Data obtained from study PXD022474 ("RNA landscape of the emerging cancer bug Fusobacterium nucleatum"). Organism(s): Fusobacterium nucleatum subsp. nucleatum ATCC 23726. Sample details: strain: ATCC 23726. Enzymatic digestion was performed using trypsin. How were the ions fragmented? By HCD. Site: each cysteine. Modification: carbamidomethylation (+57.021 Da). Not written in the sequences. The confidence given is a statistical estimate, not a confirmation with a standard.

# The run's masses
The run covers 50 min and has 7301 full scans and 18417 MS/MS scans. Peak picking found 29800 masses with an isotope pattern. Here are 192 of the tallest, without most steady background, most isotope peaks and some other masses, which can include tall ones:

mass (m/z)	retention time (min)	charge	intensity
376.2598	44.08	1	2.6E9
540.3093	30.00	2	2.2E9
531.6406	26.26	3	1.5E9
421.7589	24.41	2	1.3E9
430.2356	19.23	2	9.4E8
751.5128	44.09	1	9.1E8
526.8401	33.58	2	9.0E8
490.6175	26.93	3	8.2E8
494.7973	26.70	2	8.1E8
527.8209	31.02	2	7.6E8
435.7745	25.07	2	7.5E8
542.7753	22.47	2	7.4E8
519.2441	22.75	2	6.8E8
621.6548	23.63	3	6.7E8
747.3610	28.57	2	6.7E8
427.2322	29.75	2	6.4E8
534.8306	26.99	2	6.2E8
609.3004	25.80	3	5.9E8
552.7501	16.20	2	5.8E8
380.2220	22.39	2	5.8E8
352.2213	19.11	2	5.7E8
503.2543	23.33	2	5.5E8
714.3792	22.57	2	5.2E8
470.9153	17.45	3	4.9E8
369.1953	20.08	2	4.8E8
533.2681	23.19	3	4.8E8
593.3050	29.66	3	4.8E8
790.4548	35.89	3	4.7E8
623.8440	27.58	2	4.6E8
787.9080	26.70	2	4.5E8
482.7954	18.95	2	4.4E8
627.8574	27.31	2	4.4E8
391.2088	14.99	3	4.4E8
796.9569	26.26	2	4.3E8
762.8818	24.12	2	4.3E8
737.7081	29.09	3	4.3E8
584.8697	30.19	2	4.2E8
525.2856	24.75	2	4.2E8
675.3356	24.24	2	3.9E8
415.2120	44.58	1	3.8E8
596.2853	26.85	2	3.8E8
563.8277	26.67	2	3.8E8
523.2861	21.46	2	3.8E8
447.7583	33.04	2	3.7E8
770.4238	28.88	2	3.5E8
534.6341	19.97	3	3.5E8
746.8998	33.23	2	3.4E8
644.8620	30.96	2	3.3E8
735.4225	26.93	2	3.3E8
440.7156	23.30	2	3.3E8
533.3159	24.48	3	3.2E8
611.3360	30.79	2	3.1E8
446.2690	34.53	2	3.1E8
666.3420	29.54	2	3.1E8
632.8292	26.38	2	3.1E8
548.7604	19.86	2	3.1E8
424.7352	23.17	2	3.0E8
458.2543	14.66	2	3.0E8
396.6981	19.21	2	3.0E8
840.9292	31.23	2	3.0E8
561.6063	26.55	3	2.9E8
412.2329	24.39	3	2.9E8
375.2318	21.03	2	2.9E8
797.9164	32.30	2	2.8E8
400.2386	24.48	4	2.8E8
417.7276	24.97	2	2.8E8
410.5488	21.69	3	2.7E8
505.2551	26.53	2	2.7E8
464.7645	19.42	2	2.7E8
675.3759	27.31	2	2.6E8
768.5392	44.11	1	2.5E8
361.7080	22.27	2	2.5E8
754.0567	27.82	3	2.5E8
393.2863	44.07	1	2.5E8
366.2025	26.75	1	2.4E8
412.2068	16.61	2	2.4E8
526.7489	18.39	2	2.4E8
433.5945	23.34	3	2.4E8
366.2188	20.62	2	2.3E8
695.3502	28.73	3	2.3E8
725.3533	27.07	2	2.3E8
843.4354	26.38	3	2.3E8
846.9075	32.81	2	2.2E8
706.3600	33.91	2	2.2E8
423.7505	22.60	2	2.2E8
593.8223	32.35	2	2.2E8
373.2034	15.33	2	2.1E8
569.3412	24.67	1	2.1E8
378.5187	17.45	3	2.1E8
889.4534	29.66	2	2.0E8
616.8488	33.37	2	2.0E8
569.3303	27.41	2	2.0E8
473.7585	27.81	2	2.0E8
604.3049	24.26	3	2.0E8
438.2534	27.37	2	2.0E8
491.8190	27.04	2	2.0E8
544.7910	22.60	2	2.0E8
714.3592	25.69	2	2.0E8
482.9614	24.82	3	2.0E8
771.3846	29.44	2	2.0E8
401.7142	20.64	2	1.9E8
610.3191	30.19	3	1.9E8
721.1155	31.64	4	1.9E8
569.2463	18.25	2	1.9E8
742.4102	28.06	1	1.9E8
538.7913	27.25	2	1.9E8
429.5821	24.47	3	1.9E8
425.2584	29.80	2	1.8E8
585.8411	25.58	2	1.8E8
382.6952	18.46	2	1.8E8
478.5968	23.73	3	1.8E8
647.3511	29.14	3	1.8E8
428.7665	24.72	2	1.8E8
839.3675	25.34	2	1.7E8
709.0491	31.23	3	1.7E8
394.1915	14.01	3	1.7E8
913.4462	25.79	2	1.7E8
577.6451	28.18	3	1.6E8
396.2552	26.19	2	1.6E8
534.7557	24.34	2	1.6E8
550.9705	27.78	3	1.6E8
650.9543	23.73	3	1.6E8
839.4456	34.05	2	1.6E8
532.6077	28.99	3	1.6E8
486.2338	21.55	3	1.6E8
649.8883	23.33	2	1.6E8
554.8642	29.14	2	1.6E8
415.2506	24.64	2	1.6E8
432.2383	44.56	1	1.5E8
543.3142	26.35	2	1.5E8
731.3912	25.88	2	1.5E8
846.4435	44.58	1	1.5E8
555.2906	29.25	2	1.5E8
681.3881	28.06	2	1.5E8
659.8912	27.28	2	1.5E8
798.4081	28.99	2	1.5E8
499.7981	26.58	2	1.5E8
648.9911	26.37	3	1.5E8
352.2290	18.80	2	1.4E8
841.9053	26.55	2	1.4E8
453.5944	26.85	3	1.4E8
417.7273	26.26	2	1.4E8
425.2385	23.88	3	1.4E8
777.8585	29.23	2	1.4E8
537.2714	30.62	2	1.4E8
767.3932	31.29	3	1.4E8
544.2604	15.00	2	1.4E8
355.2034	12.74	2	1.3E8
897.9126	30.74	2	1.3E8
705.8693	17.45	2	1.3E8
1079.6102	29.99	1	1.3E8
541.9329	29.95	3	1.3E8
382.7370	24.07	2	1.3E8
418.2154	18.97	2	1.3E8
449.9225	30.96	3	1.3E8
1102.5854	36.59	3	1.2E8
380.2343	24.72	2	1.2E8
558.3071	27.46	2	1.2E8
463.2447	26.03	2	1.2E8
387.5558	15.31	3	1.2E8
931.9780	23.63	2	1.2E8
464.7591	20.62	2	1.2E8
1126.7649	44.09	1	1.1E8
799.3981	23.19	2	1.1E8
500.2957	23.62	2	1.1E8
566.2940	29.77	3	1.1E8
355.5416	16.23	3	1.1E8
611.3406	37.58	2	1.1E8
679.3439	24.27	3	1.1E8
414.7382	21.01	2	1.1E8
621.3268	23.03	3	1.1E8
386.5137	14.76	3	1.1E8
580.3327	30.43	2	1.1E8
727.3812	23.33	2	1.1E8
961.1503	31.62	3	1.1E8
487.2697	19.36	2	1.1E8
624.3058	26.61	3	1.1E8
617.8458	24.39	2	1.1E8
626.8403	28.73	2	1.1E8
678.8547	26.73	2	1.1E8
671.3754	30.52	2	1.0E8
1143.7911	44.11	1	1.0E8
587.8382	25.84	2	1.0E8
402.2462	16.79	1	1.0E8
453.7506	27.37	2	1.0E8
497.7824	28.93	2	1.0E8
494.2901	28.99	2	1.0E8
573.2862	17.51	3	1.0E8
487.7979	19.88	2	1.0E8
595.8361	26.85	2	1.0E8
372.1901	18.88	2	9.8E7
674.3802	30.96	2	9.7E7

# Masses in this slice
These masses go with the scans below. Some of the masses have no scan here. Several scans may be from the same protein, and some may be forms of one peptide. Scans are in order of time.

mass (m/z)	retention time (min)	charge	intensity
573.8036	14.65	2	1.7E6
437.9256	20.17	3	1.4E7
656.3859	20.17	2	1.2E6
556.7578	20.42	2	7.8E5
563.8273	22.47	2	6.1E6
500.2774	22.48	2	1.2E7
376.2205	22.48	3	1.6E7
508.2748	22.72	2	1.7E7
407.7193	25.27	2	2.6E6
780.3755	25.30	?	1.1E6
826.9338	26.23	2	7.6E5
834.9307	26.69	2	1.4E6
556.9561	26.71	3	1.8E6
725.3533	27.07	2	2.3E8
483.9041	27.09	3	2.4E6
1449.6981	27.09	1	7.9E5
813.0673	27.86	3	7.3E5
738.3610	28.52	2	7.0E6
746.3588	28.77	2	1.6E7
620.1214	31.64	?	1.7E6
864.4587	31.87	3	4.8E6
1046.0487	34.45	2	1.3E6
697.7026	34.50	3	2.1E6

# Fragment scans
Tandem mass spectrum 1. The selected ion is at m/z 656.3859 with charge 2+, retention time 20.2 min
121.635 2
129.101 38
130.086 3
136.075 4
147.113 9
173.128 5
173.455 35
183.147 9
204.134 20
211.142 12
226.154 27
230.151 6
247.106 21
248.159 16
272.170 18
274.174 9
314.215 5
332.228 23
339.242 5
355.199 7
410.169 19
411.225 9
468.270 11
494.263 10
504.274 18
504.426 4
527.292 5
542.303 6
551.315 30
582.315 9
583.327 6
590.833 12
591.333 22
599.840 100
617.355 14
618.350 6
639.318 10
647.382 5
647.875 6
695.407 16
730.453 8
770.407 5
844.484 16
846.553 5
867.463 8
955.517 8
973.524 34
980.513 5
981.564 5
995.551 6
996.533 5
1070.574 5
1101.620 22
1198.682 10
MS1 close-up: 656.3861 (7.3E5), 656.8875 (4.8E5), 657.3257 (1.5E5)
Proposed sequence: IPKENLLGDKGK, 99%
Source protein: Acyl-CoA dehydrogenase, C-terminal domain protein (bcd2, D5RDU9)
Matched peaks: 599.840 y11^2+; 129.101 y1-18; 973.524 y9; 551.315 y10^2+; 226.154 int. PK; 332.228 y3; 591.333 y11-17^2+; 1101.620 y10; 204.134 y2; 504.274 y5; 844.484 y8; 695.407 b6; 617.355 y6; 590.833 y11-18^2+; 211.142 b2; 1198.682 y11; 183.147 a2; 582.315 b5; 147.113 y1; 955.517 y9-18; 730.453 y7; 355.199 int. PKE; 583.327 b11^2+; 542.303 y10-18^2+; 647.875 precursor-17^2+; 314.215 y3-18; 647.382 precursor-18^2+; 339.242 b3; 130.086 y1-17

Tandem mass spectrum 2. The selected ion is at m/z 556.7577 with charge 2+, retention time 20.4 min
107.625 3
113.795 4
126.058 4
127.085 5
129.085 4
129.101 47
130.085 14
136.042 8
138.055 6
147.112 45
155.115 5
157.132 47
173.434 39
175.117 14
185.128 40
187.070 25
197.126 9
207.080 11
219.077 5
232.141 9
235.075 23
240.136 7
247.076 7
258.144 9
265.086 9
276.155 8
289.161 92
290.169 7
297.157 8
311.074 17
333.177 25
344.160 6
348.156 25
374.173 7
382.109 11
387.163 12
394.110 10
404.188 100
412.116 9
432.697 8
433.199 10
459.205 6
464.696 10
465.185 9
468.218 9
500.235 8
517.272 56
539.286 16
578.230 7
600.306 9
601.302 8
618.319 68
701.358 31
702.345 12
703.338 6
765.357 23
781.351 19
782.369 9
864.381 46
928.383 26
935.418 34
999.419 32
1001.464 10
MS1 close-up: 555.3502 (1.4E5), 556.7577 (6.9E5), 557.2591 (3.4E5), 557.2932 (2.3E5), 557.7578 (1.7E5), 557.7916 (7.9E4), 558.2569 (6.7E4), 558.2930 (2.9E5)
Proposed sequence: IAM[+31.9898]M[+15.9949]TLDGGR, 90%
Source protein: Acyl-CoA dehydrogenase, C-terminal domain protein (bcd2, D5RDU9)
Matched peaks: 404.188 y4; 289.161 y3; 618.319 y6; 517.272 y5; 157.132 a2; 864.381 y8-64; 185.128 b2; 935.418 y9-64; 999.419 y9; 701.358 y7-64; 928.383 y8; 348.156 b3; 765.357 y7; 235.075 int. AM[+31.9898]; 311.074 int. M[+31.9898]M[+15.9949]; 175.117 y1; 387.163 y4-17; 382.109 int. AM[+31.9898]M[+15.9949]; 207.080 int. AM[+31.9898]-28; 464.696 y8^2+; 232.141 y2; 600.306 y6-18; 432.697 y8-64^2+; 578.230 b5-18; 374.173 y7-18^2+

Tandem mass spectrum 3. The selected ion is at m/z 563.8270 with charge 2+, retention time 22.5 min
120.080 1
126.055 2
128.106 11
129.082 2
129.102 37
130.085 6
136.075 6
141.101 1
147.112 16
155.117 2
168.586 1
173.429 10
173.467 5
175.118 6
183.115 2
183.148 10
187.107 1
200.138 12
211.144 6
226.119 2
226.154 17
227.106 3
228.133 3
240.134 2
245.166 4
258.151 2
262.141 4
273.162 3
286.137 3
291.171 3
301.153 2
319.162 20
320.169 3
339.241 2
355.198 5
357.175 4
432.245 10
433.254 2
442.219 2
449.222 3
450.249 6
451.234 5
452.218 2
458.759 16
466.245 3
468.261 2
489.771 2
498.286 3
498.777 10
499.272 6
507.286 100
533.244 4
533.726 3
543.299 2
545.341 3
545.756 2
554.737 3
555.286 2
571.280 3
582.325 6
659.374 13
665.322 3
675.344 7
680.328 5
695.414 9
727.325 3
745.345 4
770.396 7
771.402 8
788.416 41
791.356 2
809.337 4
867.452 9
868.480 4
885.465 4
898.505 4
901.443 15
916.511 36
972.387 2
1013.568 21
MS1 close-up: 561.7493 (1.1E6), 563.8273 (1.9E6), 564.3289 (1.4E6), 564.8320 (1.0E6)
Relative to scan 1, this peptide measures about 185.12 Da lighter. Shared peaks include scan 1's b2, b3, b5, b6 and y1. Moved by the same mass: scan 1's y5 to 319.162 (y3 here), y6 to 432.245 (y4 here), y8 to 659.374 (y6 here), y9 to 788.416 (y7 here), y10 to 916.511 (y8 here).
Proposed sequence: IPKENLLGDK, 99%
Source protein: Acyl-CoA dehydrogenase, C-terminal domain protein (bcd2, D5RDU9)
Matched peaks: 507.286 y9^2+; 788.416 y7; 129.102 y1-18; 916.511 y8; 1013.568 y9; 319.162 y3; 226.154 int. PK; 458.759 y8^2+; 147.112 y1; 659.374 y6; 200.138 int. NL-28; 498.777 y9-17^2+; 183.148 a2; 432.245 y4; 695.414 b6; 771.402 y7-17; 770.396 y7-18; 130.085 y1-17; 211.144 b2; 450.249 y8-17^2+; 582.325 b5; 355.198 int. PKE; 262.141 y2; 357.175 int. ENL; 898.505 y8-18; 498.286 y9-18^2+; 228.133 int. NL; 301.153 y3-18; 339.241 b3

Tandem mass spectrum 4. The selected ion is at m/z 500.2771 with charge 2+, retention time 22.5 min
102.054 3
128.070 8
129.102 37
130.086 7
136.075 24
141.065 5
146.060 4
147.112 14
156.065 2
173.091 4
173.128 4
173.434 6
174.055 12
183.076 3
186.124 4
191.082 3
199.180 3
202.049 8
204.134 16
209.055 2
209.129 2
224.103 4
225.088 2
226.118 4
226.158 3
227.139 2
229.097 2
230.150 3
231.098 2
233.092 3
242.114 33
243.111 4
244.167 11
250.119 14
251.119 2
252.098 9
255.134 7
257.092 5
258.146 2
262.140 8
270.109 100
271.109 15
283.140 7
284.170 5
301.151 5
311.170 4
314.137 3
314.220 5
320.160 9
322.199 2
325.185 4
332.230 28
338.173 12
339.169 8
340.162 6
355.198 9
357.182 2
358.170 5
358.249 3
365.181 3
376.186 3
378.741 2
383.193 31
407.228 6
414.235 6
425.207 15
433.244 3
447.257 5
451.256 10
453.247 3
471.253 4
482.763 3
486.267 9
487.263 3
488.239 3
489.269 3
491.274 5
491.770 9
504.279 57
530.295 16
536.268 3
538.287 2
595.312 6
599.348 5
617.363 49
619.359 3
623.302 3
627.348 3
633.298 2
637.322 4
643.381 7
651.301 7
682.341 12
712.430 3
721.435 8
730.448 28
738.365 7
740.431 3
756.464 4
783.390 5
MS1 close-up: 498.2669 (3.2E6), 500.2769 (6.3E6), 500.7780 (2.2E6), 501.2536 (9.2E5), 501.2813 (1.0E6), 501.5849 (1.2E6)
Against scan 1, this peptide measures about 312.22 Da lighter. Recurring here: that scan's y1, y2, y3, y5, y6 and y7. Moved by the same mass: scan 1's b6 to 383.193 (b3 here).
Proposed sequence: [+26.0157]-ENLLGDKGK, 90%
Source protein: Acyl-CoA dehydrogenase, C-terminal domain protein (bcd2, D5RDU9)
Matched peaks: 270.109 b2; 504.279 y5; 617.363 y6; 129.102 y1-18; 242.114 a2; 383.193 b3; 730.448 y7; 332.230 y3; 204.134 y2; 147.112 y1; 252.098 b2-18; 491.770 precursor-17^2+; 486.267 y5-18; 355.198 a3; 128.070 a1; 651.301 b6-17; 130.086 y1-17; 414.235 y8-17^2+; 447.257 y4; 358.170 int. GDKG; 314.220 y3-18; 491.274 precursor-18^2+; 301.151 int. GDK; 599.348 y6-18; 186.124 y2-18; 365.181 b3-18; 102.054 imm(E); 536.268 b5-17; 712.430 y7-18; 156.065 b1

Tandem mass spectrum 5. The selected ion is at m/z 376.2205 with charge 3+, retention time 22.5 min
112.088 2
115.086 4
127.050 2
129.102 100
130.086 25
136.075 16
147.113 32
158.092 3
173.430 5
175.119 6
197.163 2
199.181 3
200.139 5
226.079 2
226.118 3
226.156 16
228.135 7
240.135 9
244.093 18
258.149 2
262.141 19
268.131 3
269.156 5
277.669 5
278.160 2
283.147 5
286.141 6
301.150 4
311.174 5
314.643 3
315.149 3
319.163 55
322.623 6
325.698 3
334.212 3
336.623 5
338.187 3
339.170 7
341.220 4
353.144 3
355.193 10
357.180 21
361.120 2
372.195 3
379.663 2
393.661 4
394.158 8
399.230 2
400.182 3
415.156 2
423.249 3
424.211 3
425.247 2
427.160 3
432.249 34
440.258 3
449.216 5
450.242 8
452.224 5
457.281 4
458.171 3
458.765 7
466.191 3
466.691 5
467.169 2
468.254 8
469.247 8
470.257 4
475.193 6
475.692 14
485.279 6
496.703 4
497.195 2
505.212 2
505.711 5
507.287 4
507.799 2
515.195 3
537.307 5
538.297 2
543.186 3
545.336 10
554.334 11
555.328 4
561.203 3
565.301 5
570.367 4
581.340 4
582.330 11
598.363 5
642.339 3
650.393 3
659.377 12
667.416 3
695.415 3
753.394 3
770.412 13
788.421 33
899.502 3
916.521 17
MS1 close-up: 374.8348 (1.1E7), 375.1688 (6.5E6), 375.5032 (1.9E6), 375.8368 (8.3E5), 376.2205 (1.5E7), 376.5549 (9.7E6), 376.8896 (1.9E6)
The same neutral mass as scan 3, at another charge and at about the same time. Recurring here: that scan's y2, y3, y4, y6, y7, y8, y8^2+ and y9^2+.
Proposed sequence: IPKENLLGDK, 99%
Source protein: Acyl-CoA dehydrogenase, C-terminal domain protein (bcd2, D5RDU9)
Matched peaks: 129.102 y1-18; 319.163 y3; 432.249 y4; 788.421 y7; 147.113 y1; 130.086 y1-17; 357.180 int. ENL; 262.141 y2; 916.521 y8; 770.412 y7-18; 659.377 y6; 582.330 b5; 554.334 a5; 545.336 y5; 469.247 int. PKEN; 450.242 y8-17^2+; 458.765 y8^2+; 339.170 int. ENL-18; 286.141 int. LGD; 485.279 int. KENL; 565.301 b5-17; 341.220 int. NLL; 301.150 y3-18; 507.287 y9^2+; 899.502 y8-17; 695.415 b6; 667.416 a6; 399.230 int. LLGD

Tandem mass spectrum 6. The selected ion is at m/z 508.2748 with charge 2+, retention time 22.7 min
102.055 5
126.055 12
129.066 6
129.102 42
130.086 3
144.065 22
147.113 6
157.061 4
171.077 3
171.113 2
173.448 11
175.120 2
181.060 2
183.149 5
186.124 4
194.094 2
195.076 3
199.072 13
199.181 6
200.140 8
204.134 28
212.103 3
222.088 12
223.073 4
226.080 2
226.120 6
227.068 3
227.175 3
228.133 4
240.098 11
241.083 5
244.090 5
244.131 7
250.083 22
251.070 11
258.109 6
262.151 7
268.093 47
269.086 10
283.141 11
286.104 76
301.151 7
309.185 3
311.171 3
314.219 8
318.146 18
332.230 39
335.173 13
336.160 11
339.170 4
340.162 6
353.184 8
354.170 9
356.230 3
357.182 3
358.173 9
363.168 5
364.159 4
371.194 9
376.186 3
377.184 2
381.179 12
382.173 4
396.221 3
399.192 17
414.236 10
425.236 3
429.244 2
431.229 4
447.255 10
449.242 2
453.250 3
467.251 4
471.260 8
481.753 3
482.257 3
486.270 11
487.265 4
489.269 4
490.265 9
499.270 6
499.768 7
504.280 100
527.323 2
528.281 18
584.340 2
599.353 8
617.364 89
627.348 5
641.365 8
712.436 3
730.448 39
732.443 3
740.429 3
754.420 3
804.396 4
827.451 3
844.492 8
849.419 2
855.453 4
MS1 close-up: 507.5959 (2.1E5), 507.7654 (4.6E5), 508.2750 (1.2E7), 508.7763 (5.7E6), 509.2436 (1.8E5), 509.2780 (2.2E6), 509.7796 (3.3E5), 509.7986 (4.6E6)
Compared with scan 4, this peptide measures about 16.00 Da heavier. Shared peaks include that scan's y1, y2, y3, y4, y5, y6 and y7. Moved by the same mass: scan 4's b2 to 286.104, b3 to 399.192.
Proposed sequence: [+42.0106]-ENLLGDKGK, 85%
Source protein: Acyl-CoA dehydrogenase, C-terminal domain protein (bcd2, D5RDU9)
Matched peaks: 504.280 y5; 617.364 y6; 286.104 b2; 268.093 b2-18; 129.102 y1-18; 332.230 y3; 730.448 y7; 204.134 y2; 144.065 a1; 399.192 b3; 381.179 b3-18; 486.270 y5-18; 447.255 y4; 414.236 y8-17^2+; 358.173 int. GDKG; 371.194 a3; 844.492 y8; 599.353 y6-18; 200.140 int. NL-28; 314.219 y3-18; 244.131 y5-17^2+; 301.151 int. GDK; 499.768 precursor-18^2+ isotope; 147.113 y1; 199.181 int. LL-28; 499.270 precursor-18^2+; 258.109 a2; 102.055 imm(E); 228.133 int. NL; 186.124 y2-18; 227.175 int. LL; 712.436 y7-18; 130.086 y1-17; 309.185 y6^2+; 171.113 int. LG; 429.244 y4-18

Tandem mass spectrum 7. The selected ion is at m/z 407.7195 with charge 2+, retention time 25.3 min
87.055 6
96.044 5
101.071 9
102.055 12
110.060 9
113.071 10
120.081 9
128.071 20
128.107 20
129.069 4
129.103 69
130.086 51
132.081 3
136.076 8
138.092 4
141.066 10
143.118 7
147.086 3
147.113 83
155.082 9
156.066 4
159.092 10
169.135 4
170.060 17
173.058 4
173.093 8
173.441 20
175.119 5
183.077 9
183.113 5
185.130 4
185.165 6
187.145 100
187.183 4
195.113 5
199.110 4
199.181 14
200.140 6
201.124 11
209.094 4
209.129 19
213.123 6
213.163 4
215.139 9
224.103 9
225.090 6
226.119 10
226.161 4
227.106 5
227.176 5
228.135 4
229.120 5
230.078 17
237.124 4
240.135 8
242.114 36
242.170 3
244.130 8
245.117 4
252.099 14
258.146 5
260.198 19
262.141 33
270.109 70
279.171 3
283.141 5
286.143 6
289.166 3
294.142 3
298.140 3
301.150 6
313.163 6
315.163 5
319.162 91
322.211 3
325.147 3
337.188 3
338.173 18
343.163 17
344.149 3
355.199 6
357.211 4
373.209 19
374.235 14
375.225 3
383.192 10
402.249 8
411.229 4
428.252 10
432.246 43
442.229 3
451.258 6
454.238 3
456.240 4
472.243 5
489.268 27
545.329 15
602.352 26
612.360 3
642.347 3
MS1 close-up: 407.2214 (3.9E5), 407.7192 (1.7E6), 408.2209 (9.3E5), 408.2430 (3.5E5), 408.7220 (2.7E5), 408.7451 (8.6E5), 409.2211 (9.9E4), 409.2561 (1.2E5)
Relative to scan 4, the neutral mass is about 185.12 Da lighter. Recurring here: scan 4's b1, b2, b3 and y1. Moved by the same mass: scan 4's y4 to 262.141 (y2 here), y5 to 319.162 (y3 here), y6 to 432.246 (y4 here), y7 to 545.329 (y5 here).
Proposed sequence: [+26.0157]-ENLLGDK, 90%
Source protein: Acyl-CoA dehydrogenase, C-terminal domain protein (bcd2, D5RDU9)
Matched peaks: 319.162 y3; 147.113 y1; 270.109 b2; 129.103 y1-18; 130.086 y1-17; 432.246 y4; 242.114 a2; 262.141 y2; 128.071 a1; 545.329 y5; 252.099 b2-18; 102.055 imm(E); 383.192 b3; 244.130 y2-18; 286.143 int. LGD; 355.199 a3; 87.055 imm(N); 301.150 y3-18; 245.117 y2-17; 156.066 b1; 642.347 y6-17

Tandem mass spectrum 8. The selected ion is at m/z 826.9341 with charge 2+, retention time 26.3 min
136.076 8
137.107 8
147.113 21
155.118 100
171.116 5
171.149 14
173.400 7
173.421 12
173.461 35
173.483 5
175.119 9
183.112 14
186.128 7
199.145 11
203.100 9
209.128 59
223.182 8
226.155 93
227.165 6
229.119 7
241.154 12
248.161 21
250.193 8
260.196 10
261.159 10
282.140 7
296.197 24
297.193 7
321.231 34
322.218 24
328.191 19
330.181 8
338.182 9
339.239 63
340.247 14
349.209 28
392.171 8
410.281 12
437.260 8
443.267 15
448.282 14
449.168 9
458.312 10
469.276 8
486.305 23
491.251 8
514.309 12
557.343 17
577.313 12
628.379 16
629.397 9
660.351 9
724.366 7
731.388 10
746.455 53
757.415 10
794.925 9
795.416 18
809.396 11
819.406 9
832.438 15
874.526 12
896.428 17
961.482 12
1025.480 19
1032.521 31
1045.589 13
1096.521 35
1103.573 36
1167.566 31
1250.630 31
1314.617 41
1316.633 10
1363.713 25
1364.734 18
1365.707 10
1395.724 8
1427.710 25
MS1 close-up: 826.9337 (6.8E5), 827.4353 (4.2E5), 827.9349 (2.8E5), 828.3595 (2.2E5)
Proposed sequence: [+26.0157]-AKLFAAETAM[+15.9949]EVTTK, 90%
Source protein: Acyl-CoA dehydrogenase, C-terminal domain protein (bcd2, D5RDU9)
Matched peaks: 226.155 b2; 339.239 b3; 209.128 b2-17; 1314.617 y12; 1096.521 y10; 321.231 b3-18; 1032.521 y10-64; 1167.566 y11; 1250.630 y12-64; 349.209 y3; 1427.710 y13; 1363.713 y13-64; 322.218 b3-17; 486.305 b4; 248.161 y2; 147.113 y1; 1025.480 y9; 557.343 b5; 896.428 y8; 628.379 b6; 832.438 y8-64; 448.282 y4; 961.482 y9-64; 577.313 y5; 731.388 y7-64; 261.159 int. LF; 757.415 b7; 458.312 a4; 449.168 int. ETAM[+15.9949]; 203.100 int. TT; 469.276 b4-17; 229.119 int. EV; 724.366 y6

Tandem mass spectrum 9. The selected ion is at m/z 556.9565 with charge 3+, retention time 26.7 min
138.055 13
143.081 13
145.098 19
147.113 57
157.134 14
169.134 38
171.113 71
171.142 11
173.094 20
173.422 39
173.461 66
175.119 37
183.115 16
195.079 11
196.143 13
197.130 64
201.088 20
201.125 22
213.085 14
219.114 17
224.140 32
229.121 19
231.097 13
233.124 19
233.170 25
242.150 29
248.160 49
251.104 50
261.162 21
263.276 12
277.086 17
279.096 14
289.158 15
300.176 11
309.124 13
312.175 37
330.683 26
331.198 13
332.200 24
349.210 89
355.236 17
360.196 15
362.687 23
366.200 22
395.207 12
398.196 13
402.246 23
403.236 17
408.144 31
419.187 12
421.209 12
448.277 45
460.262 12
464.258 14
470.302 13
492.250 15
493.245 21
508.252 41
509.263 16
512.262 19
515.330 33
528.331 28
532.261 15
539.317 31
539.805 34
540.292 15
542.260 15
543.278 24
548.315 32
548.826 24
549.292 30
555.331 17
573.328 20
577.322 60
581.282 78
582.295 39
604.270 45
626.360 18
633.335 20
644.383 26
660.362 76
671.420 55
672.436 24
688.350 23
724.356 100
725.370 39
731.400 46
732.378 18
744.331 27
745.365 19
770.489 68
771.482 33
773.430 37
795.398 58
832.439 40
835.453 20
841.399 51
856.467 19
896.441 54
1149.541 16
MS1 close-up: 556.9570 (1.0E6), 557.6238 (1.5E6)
Compared with scan 8, the neutral mass is about 15.99 Da heavier. Recurring here: that scan's y1, y2, y3, y4, y5, y6 and y8. Moved by the same mass: that scan's b2 to 242.150, b3 to 355.236, b6 to 644.383.
Proposed sequence: [+42.0106]-AKLFAAETAM[+15.9949]EVTTK, 65%; else AK[+42.0106]LFAAETAM[+15.9949]EVTTK, 20%
Source protein: Acyl-CoA dehydrogenase, C-terminal domain protein (bcd2, D5RDU9)
Matched peaks under the best match: 724.356 y6; 349.210 y3; 660.362 y6-64; 577.322 y5; 795.398 y7; 147.113 y1; 896.441 y8; 248.160 y2; 731.400 y7-64; 448.277 y4; 832.439 y8-64; 773.430 b7; 224.140 b2-18; 242.150 b2; 330.683 y6-64^2+; 644.383 b6; 332.200 int. LFA; 362.687 y6^2+; 366.200 y7-64^2+; 856.467 b8-18; 626.360 b6-18; 555.331 b5-18; 355.236 b3; 403.236 int. LFAA; 1149.541 y11-18; 289.158 y5^2+; 464.258 b9-18^2+; 331.198 y3-18; 398.196 y7^2+

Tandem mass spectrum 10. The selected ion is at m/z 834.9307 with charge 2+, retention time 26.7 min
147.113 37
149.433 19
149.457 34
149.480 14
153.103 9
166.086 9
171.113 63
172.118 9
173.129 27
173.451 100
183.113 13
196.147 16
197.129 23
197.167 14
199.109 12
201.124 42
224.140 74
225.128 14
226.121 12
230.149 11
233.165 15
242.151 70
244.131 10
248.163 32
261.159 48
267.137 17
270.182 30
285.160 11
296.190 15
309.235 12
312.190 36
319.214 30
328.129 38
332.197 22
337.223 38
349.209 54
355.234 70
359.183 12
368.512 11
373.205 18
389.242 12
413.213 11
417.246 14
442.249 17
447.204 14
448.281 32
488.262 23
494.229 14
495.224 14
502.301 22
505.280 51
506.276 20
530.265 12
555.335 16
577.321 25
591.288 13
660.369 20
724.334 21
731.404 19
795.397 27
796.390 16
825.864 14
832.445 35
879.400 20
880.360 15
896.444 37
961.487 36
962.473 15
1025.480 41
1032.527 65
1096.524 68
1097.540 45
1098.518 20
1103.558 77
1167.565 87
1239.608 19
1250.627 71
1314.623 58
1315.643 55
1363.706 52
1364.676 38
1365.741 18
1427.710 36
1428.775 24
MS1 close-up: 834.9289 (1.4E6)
Relative to scan 8, this peptide measures about 15.99 Da heavier. The peaks in common include that scan's y4, y5, y8, y9, y10, y11, y12 and y13. Shifted by that mass: scan 8's b2 to 242.151, b3 to 355.234, b4 to 502.301.
Proposed sequence: [+42.0106]-AKLFAAETAM[+15.9949]EVTTK, 85%
Source protein: Acyl-CoA dehydrogenase, C-terminal domain protein (bcd2, D5RDU9)
Matched peaks: 1167.565 y11; 1103.558 y11-64; 224.140 b2-18; 1250.627 y12-64; 242.151 b2; 355.234 b3; 1096.524 y10; 1032.527 y10-64; 1314.623 y12; 349.209 y3; 1025.480 y9; 337.223 b3-18; 147.113 y1; 896.444 y8; 961.487 y9-64; 1427.710 y13; 832.445 y8-64; 248.163 y2; 448.281 y4; 795.397 y7; 577.321 y5; 502.301 b4; 332.197 int. LFA; 555.335 b5-18; 225.128 b2-17; 230.149 y2-18

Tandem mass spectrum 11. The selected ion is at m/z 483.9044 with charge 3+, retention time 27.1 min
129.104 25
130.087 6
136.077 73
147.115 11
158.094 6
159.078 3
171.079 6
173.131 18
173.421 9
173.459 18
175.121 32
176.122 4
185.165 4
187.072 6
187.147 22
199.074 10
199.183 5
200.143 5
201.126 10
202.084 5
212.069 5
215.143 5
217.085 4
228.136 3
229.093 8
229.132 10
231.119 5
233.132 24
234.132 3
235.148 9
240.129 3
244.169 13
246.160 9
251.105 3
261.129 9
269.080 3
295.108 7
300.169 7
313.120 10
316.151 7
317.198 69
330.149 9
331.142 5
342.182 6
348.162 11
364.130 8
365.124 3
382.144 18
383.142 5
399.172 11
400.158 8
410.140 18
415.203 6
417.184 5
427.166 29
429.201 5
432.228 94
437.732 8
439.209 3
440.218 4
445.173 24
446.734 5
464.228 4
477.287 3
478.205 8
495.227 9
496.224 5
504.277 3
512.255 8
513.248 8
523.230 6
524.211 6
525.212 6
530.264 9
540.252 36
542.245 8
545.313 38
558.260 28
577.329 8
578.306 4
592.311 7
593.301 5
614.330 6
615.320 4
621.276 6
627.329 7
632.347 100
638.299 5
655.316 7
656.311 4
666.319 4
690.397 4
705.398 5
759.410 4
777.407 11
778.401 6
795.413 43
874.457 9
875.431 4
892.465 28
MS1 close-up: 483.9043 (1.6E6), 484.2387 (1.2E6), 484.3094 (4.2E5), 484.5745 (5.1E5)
Proposed sequence: ESNNLPYSLDAAR, 99%
Source protein: Acyl-CoA dehydrogenase, C-terminal domain protein (bcd2, D5RDU9)
Matched peaks: 632.347 y6; 432.228 y4; 136.077 imm(Y); 317.198 y3; 795.413 y7; 545.313 y5; 540.252 b5-18; 175.121 y1; 427.166 b4-18; 892.465 y8; 558.260 b5; 233.132 int. PY-28; 445.173 b4; 173.131 int. SL-28; 777.407 y7-18; 348.162 int. PYS; 199.074 b2-18; 229.132 y2-17; 313.120 b3-18; 201.126 int. SL; 261.129 int. PY; 530.264 a5; 246.160 y2; 330.149 int. PYS-18; 874.457 y8-18; 437.732 y8-18^2+; 300.169 y3-17; 655.316 b6; 158.094 y1-17; 342.182 int. NNL; 415.203 y4-17; 614.330 y6-18; 187.072 int. DA; 200.143 int. NL-28; 202.084 int. SN; 446.734 y8^2+; 217.085 b2; 615.320 y6-17; 176.122 y1 isotope; 228.136 int. NL; 159.078 int. DA-28; 251.105 int. YS

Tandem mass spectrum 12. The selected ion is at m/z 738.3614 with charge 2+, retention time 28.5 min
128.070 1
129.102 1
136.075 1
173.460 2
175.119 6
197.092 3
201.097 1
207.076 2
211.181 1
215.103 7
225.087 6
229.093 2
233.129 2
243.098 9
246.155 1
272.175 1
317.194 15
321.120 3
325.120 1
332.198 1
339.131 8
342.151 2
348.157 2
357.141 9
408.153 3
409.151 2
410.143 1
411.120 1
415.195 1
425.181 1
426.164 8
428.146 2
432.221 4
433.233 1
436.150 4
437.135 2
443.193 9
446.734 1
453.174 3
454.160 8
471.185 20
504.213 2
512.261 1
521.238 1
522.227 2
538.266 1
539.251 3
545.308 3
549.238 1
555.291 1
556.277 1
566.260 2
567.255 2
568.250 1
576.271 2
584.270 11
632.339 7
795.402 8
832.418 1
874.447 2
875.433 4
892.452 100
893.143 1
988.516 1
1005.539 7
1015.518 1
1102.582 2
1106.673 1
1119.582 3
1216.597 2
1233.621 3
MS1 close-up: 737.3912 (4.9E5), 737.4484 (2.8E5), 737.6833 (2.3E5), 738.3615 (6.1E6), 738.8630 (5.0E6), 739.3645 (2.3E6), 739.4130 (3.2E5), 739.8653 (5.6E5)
Relative to scan 11, this peptide measures about 26.02 Da heavier. Shared peaks include that scan's y2, y3, y4, y5, y6, y7, y8 and y8^2+. Shifted by that mass: that scan's b2 to 243.098, b4 to 471.185, b5 to 584.270.
Proposed sequence: [+26.0157]-ESNNLPYSLDAAR, 85%
Source protein: Acyl-CoA dehydrogenase, C-terminal domain protein (bcd2, D5RDU9)
Matched peaks: 892.452 y8; 471.185 b4; 317.194 y3; 584.270 b5; 243.098 b2; 357.141 b3; 443.193 a4; 454.160 b4-17; 795.402 y7; 339.131 b3-18; 632.339 y6; 1005.539 y9; 215.103 a2; 175.119 y1; 225.087 b2-18; 875.433 y8-17; 432.221 y4; 1119.582 y10; 453.174 b4-18; 545.308 y5; 1233.621 y11; 874.447 y8-18; 576.271 int. PYSLD; 566.260 b5-18; 229.093 int. NN; 348.157 int. PYS; 1216.597 y11-17; 446.734 y8^2+; 128.070 a1; 136.075 imm(Y); 988.516 y9-17; 556.277 a5; 246.155 y2; 201.097 int. NN-28; 415.195 y4-17

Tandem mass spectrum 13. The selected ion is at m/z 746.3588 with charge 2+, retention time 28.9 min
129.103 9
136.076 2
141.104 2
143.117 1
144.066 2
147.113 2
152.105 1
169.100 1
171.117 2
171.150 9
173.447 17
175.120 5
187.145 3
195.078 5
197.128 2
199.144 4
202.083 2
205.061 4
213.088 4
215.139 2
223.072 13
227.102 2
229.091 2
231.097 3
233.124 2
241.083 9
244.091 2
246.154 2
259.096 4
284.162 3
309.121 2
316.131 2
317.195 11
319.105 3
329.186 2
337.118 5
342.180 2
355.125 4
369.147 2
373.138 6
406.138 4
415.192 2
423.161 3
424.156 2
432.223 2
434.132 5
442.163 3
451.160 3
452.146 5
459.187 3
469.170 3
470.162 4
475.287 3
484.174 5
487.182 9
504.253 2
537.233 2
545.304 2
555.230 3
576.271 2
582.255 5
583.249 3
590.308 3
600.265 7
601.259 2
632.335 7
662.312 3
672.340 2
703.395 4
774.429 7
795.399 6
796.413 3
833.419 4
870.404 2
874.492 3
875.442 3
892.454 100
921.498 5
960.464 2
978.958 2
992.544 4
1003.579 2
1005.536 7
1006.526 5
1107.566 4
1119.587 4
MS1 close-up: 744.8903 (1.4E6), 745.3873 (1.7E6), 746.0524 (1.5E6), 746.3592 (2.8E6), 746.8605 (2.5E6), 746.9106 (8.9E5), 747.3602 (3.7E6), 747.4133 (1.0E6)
Compared with scan 11, this peptide measures about 42.01 Da heavier. The peaks in common include scan 11's y1, y2, y3, y4, y5, y6, y7 and y8. Moved by the same mass: that scan's b2 to 259.096, b4 to 487.182, b5 to 600.265.
Proposed sequence: [+42.0106]-ESNNLPYSLDAAR, 75%
Source protein: Acyl-CoA dehydrogenase, C-terminal domain protein (bcd2, D5RDU9), if the peptide is right
Matched peaks: 892.454 y8; 317.195 y3; 241.083 b2-18; 487.182 b4; 600.265 b5; 1005.536 y9; 632.335 y6; 373.138 b3; 795.399 y7; 175.120 y1; 582.255 b5-18; 470.162 b4-17; 1119.587 y10; 259.096 b2; 355.125 b3-18; 459.187 a4; 469.170 b4-18; 231.097 a2; 875.442 y8-17; 583.249 b5-17; 432.223 y4; 144.066 a1; 545.304 y5; 136.076 imm(Y); 576.271 int. PYSLD; 246.154 y2; 202.083 int. SN; 342.180 int. NNL; 415.192 y4-17

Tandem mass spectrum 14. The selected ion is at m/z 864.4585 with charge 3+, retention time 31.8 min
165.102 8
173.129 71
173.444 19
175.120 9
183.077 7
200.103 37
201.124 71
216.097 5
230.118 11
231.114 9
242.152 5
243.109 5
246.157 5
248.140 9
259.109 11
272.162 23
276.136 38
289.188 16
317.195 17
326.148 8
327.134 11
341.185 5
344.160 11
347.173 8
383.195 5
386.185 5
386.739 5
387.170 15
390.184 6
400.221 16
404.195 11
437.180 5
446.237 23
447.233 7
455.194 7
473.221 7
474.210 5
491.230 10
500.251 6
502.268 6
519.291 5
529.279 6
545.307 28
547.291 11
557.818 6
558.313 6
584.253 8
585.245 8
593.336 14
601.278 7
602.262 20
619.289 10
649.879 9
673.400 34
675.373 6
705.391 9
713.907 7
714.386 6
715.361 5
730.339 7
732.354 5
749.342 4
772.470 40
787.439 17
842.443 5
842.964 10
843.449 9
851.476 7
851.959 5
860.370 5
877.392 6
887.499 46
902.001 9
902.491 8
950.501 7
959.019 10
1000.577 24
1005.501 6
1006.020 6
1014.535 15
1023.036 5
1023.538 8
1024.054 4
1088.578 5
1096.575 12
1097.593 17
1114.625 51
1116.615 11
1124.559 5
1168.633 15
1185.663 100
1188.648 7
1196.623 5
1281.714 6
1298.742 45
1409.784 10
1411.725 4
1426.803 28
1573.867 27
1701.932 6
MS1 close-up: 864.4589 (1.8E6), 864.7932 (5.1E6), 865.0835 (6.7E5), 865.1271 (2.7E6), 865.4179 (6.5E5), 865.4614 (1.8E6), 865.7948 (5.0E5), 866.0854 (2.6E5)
Proposed sequence: SLAQFQNTQFQIANLDVKVEAAR, 99%
Source protein: Acyl-CoA dehydrogenase, C-terminal domain protein (bcd2, D5RDU9)
Matched peaks: 1185.663 y11; 201.124 b2; 173.129 a2; 1114.625 y10; 887.499 y8; 1298.742 y12; 772.470 y7; 276.136 int. QF; 200.103 int. AQ; 673.400 y6; 545.307 y5; 1426.803 y13; 1573.867 y14; 1000.577 y9; 272.162 b3; 446.237 y4; 787.439 y14^2+; 1097.593 y10-17; 317.195 y3; 400.221 b4; 1014.535 y18-17^2+; 1168.633 y11-17; 593.336 y11^2+; 1096.575 y19^2+; 344.160 int. QNT; 404.195 int. QFQ; 547.291 b5; 959.019 y17^2+; 491.230 int. FQNT; 1409.784 y13-17; 842.964 y15-17^2+; 649.879 y12^2+; 175.120 y1; 902.001 y16^2+; 248.140 int. QF-28; 705.391 y13-17^2+; 326.148 int. QNT-18; 347.173 int. AQF; 1023.538 y18^2+ isotope; 851.476 y15^2+; 950.501 y17-17^2+; 713.907 y13^2+; 1281.714 y12-17; 1701.932 y15; 557.818 y10^2+; 529.279 b5-18; 1023.036 y18^2+; 386.739 y7^2+; 243.109 int. QN; 383.195 b4-17; 242.152 int. QI; 246.157 y2; 519.291 a5; 216.097 int. NT

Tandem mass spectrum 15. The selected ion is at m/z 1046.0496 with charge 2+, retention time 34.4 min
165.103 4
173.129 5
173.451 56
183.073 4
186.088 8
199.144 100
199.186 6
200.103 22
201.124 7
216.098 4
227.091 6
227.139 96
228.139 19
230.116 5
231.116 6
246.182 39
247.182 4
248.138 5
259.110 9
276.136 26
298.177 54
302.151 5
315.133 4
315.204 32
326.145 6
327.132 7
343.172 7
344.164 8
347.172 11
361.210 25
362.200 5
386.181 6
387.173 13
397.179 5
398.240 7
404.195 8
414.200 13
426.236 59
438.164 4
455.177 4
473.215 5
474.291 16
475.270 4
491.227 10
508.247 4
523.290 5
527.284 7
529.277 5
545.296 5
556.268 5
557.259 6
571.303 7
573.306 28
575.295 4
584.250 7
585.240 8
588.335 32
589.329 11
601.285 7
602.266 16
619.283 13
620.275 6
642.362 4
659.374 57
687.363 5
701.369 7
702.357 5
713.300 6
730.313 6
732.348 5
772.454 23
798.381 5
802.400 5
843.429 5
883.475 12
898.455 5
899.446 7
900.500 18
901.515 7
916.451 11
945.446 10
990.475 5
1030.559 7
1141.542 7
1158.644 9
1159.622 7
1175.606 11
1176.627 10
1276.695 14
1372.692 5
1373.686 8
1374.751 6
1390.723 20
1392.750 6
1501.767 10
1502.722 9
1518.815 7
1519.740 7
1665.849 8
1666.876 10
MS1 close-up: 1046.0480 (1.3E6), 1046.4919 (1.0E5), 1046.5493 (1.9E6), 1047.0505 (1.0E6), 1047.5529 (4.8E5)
Proposed sequence: [+26.0157]-SLAQFQNTQFQIANLDVK, 90%
Source protein: Acyl-CoA dehydrogenase, C-terminal domain protein (bcd2, D5RDU9)
Matched peaks: 199.144 a2; 227.139 b2; 426.236 b4; 659.374 y6; 298.177 b3; 246.182 y2; 588.335 y5; 573.306 b5; 276.136 int. QF; 361.210 y3; 772.454 y7; 200.103 int. AQ; 1390.723 y12; 900.500 y8; 474.291 y4; 1276.695 y11; 414.200 int. ANLD; 883.475 y8-17; 347.172 int. AQF; 916.451 b8; 1501.767 y13-17; 491.227 int. FQNT; 186.088 int. AN; 1373.686 y12-17; 404.195 int. QFQ; 1665.849 y14; 701.369 b6; 1518.815 y13; 1030.559 y9-17; 398.240 a4; 571.303 y5-17; 248.138 int. QF-28; 798.381 b7-17; 687.363 y12-17^2+; 556.268 b5-17; 898.455 b8-18; 230.116 int. TQ; 216.098 int. NT

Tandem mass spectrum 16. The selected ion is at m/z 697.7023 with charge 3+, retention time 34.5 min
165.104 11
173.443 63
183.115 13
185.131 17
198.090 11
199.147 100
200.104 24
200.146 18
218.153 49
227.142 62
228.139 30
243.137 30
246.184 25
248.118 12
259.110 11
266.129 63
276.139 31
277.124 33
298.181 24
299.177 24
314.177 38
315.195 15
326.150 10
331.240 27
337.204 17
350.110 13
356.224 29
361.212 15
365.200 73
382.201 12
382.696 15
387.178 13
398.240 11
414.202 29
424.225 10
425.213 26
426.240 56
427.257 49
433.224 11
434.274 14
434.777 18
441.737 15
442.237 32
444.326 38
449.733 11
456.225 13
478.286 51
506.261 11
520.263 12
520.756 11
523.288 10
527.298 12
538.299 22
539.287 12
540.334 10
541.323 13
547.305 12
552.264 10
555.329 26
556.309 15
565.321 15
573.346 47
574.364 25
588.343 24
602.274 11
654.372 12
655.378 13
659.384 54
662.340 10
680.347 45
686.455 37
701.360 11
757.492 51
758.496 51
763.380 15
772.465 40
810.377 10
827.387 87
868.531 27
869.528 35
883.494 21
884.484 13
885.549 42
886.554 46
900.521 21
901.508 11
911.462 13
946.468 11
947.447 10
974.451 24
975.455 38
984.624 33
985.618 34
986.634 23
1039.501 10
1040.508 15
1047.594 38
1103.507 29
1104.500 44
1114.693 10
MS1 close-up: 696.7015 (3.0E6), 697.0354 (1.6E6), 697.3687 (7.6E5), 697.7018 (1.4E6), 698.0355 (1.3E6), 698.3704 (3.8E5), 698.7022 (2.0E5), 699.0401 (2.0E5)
The same neutral mass as scan 15, at another charge and at about the same time. Recurring here: that scan's b3, b4, y2, y3, y5, y6, y7 and y8.
Proposed sequence: [+26.0157]-SLAQFQNTQFQIANLDVK, 85%
Source protein: Acyl-CoA dehydrogenase, C-terminal domain protein (bcd2, D5RDU9)
Matched peaks: 199.147 a2; 227.142 b2; 426.240 b4; 659.384 y6; 772.465 y7; 1047.594 y9; 246.184 y2; 588.343 y5; 298.181 b3; 883.494 y8-17; 900.521 y8; 361.212 y3

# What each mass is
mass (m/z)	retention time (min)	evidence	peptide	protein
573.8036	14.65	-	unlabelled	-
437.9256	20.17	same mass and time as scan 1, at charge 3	IPKENLLGDKGK	bcd2
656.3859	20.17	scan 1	IPKENLLGDKGK	bcd2
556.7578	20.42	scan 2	IAM[+31.9898]M[+15.9949]TLDGGR	bcd2
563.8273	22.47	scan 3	IPKENLLGDK	bcd2
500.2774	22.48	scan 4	[+26.0157]-ENLLGDKGK	bcd2
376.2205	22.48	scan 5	IPKENLLGDK	bcd2
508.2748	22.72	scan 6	[+42.0106]-ENLLGDKGK	bcd2
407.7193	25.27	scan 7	[+26.0157]-ENLLGDK	bcd2
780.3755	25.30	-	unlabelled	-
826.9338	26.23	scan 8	[+26.0157]-AKLFAAETAM[+15.9949]EVTTK	bcd2
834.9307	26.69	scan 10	[+42.0106]-AKLFAAETAM[+15.9949]EVTTK	bcd2
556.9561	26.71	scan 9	[+42.0106]-AKLFAAETAM[+15.9949]EVTTK (site uncertain)	bcd2
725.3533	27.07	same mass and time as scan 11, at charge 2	ESNNLPYSLDAAR	bcd2
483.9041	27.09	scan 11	ESNNLPYSLDAAR	bcd2
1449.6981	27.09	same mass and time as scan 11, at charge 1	ESNNLPYSLDAAR	bcd2
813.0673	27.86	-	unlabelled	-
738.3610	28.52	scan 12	[+26.0157]-ESNNLPYSLDAAR	bcd2
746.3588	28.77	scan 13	[+42.0106]-ESNNLPYSLDAAR (uncertain)	bcd2, if the peptide is right
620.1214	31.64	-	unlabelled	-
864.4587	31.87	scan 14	SLAQFQNTQFQIANLDVKVEAAR	bcd2
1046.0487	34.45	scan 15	[+26.0157]-SLAQFQNTQFQIANLDVK	bcd2
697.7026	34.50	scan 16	[+26.0157]-SLAQFQNTQFQIANLDVK	bcd2

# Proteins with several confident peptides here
- Scans 1, 2, 3, 4, 5, 6, 7, 8, 9, 10, 11, 12, 14, 15 and 16: 9 peptides of Acyl-CoA dehydrogenase, C-terminal domain protein (bcd2, D5RDU9). These scans cover residues 221-232, 236-245, 276-298 and 308-335 of its 381 residues. Scan 13 may belong here too.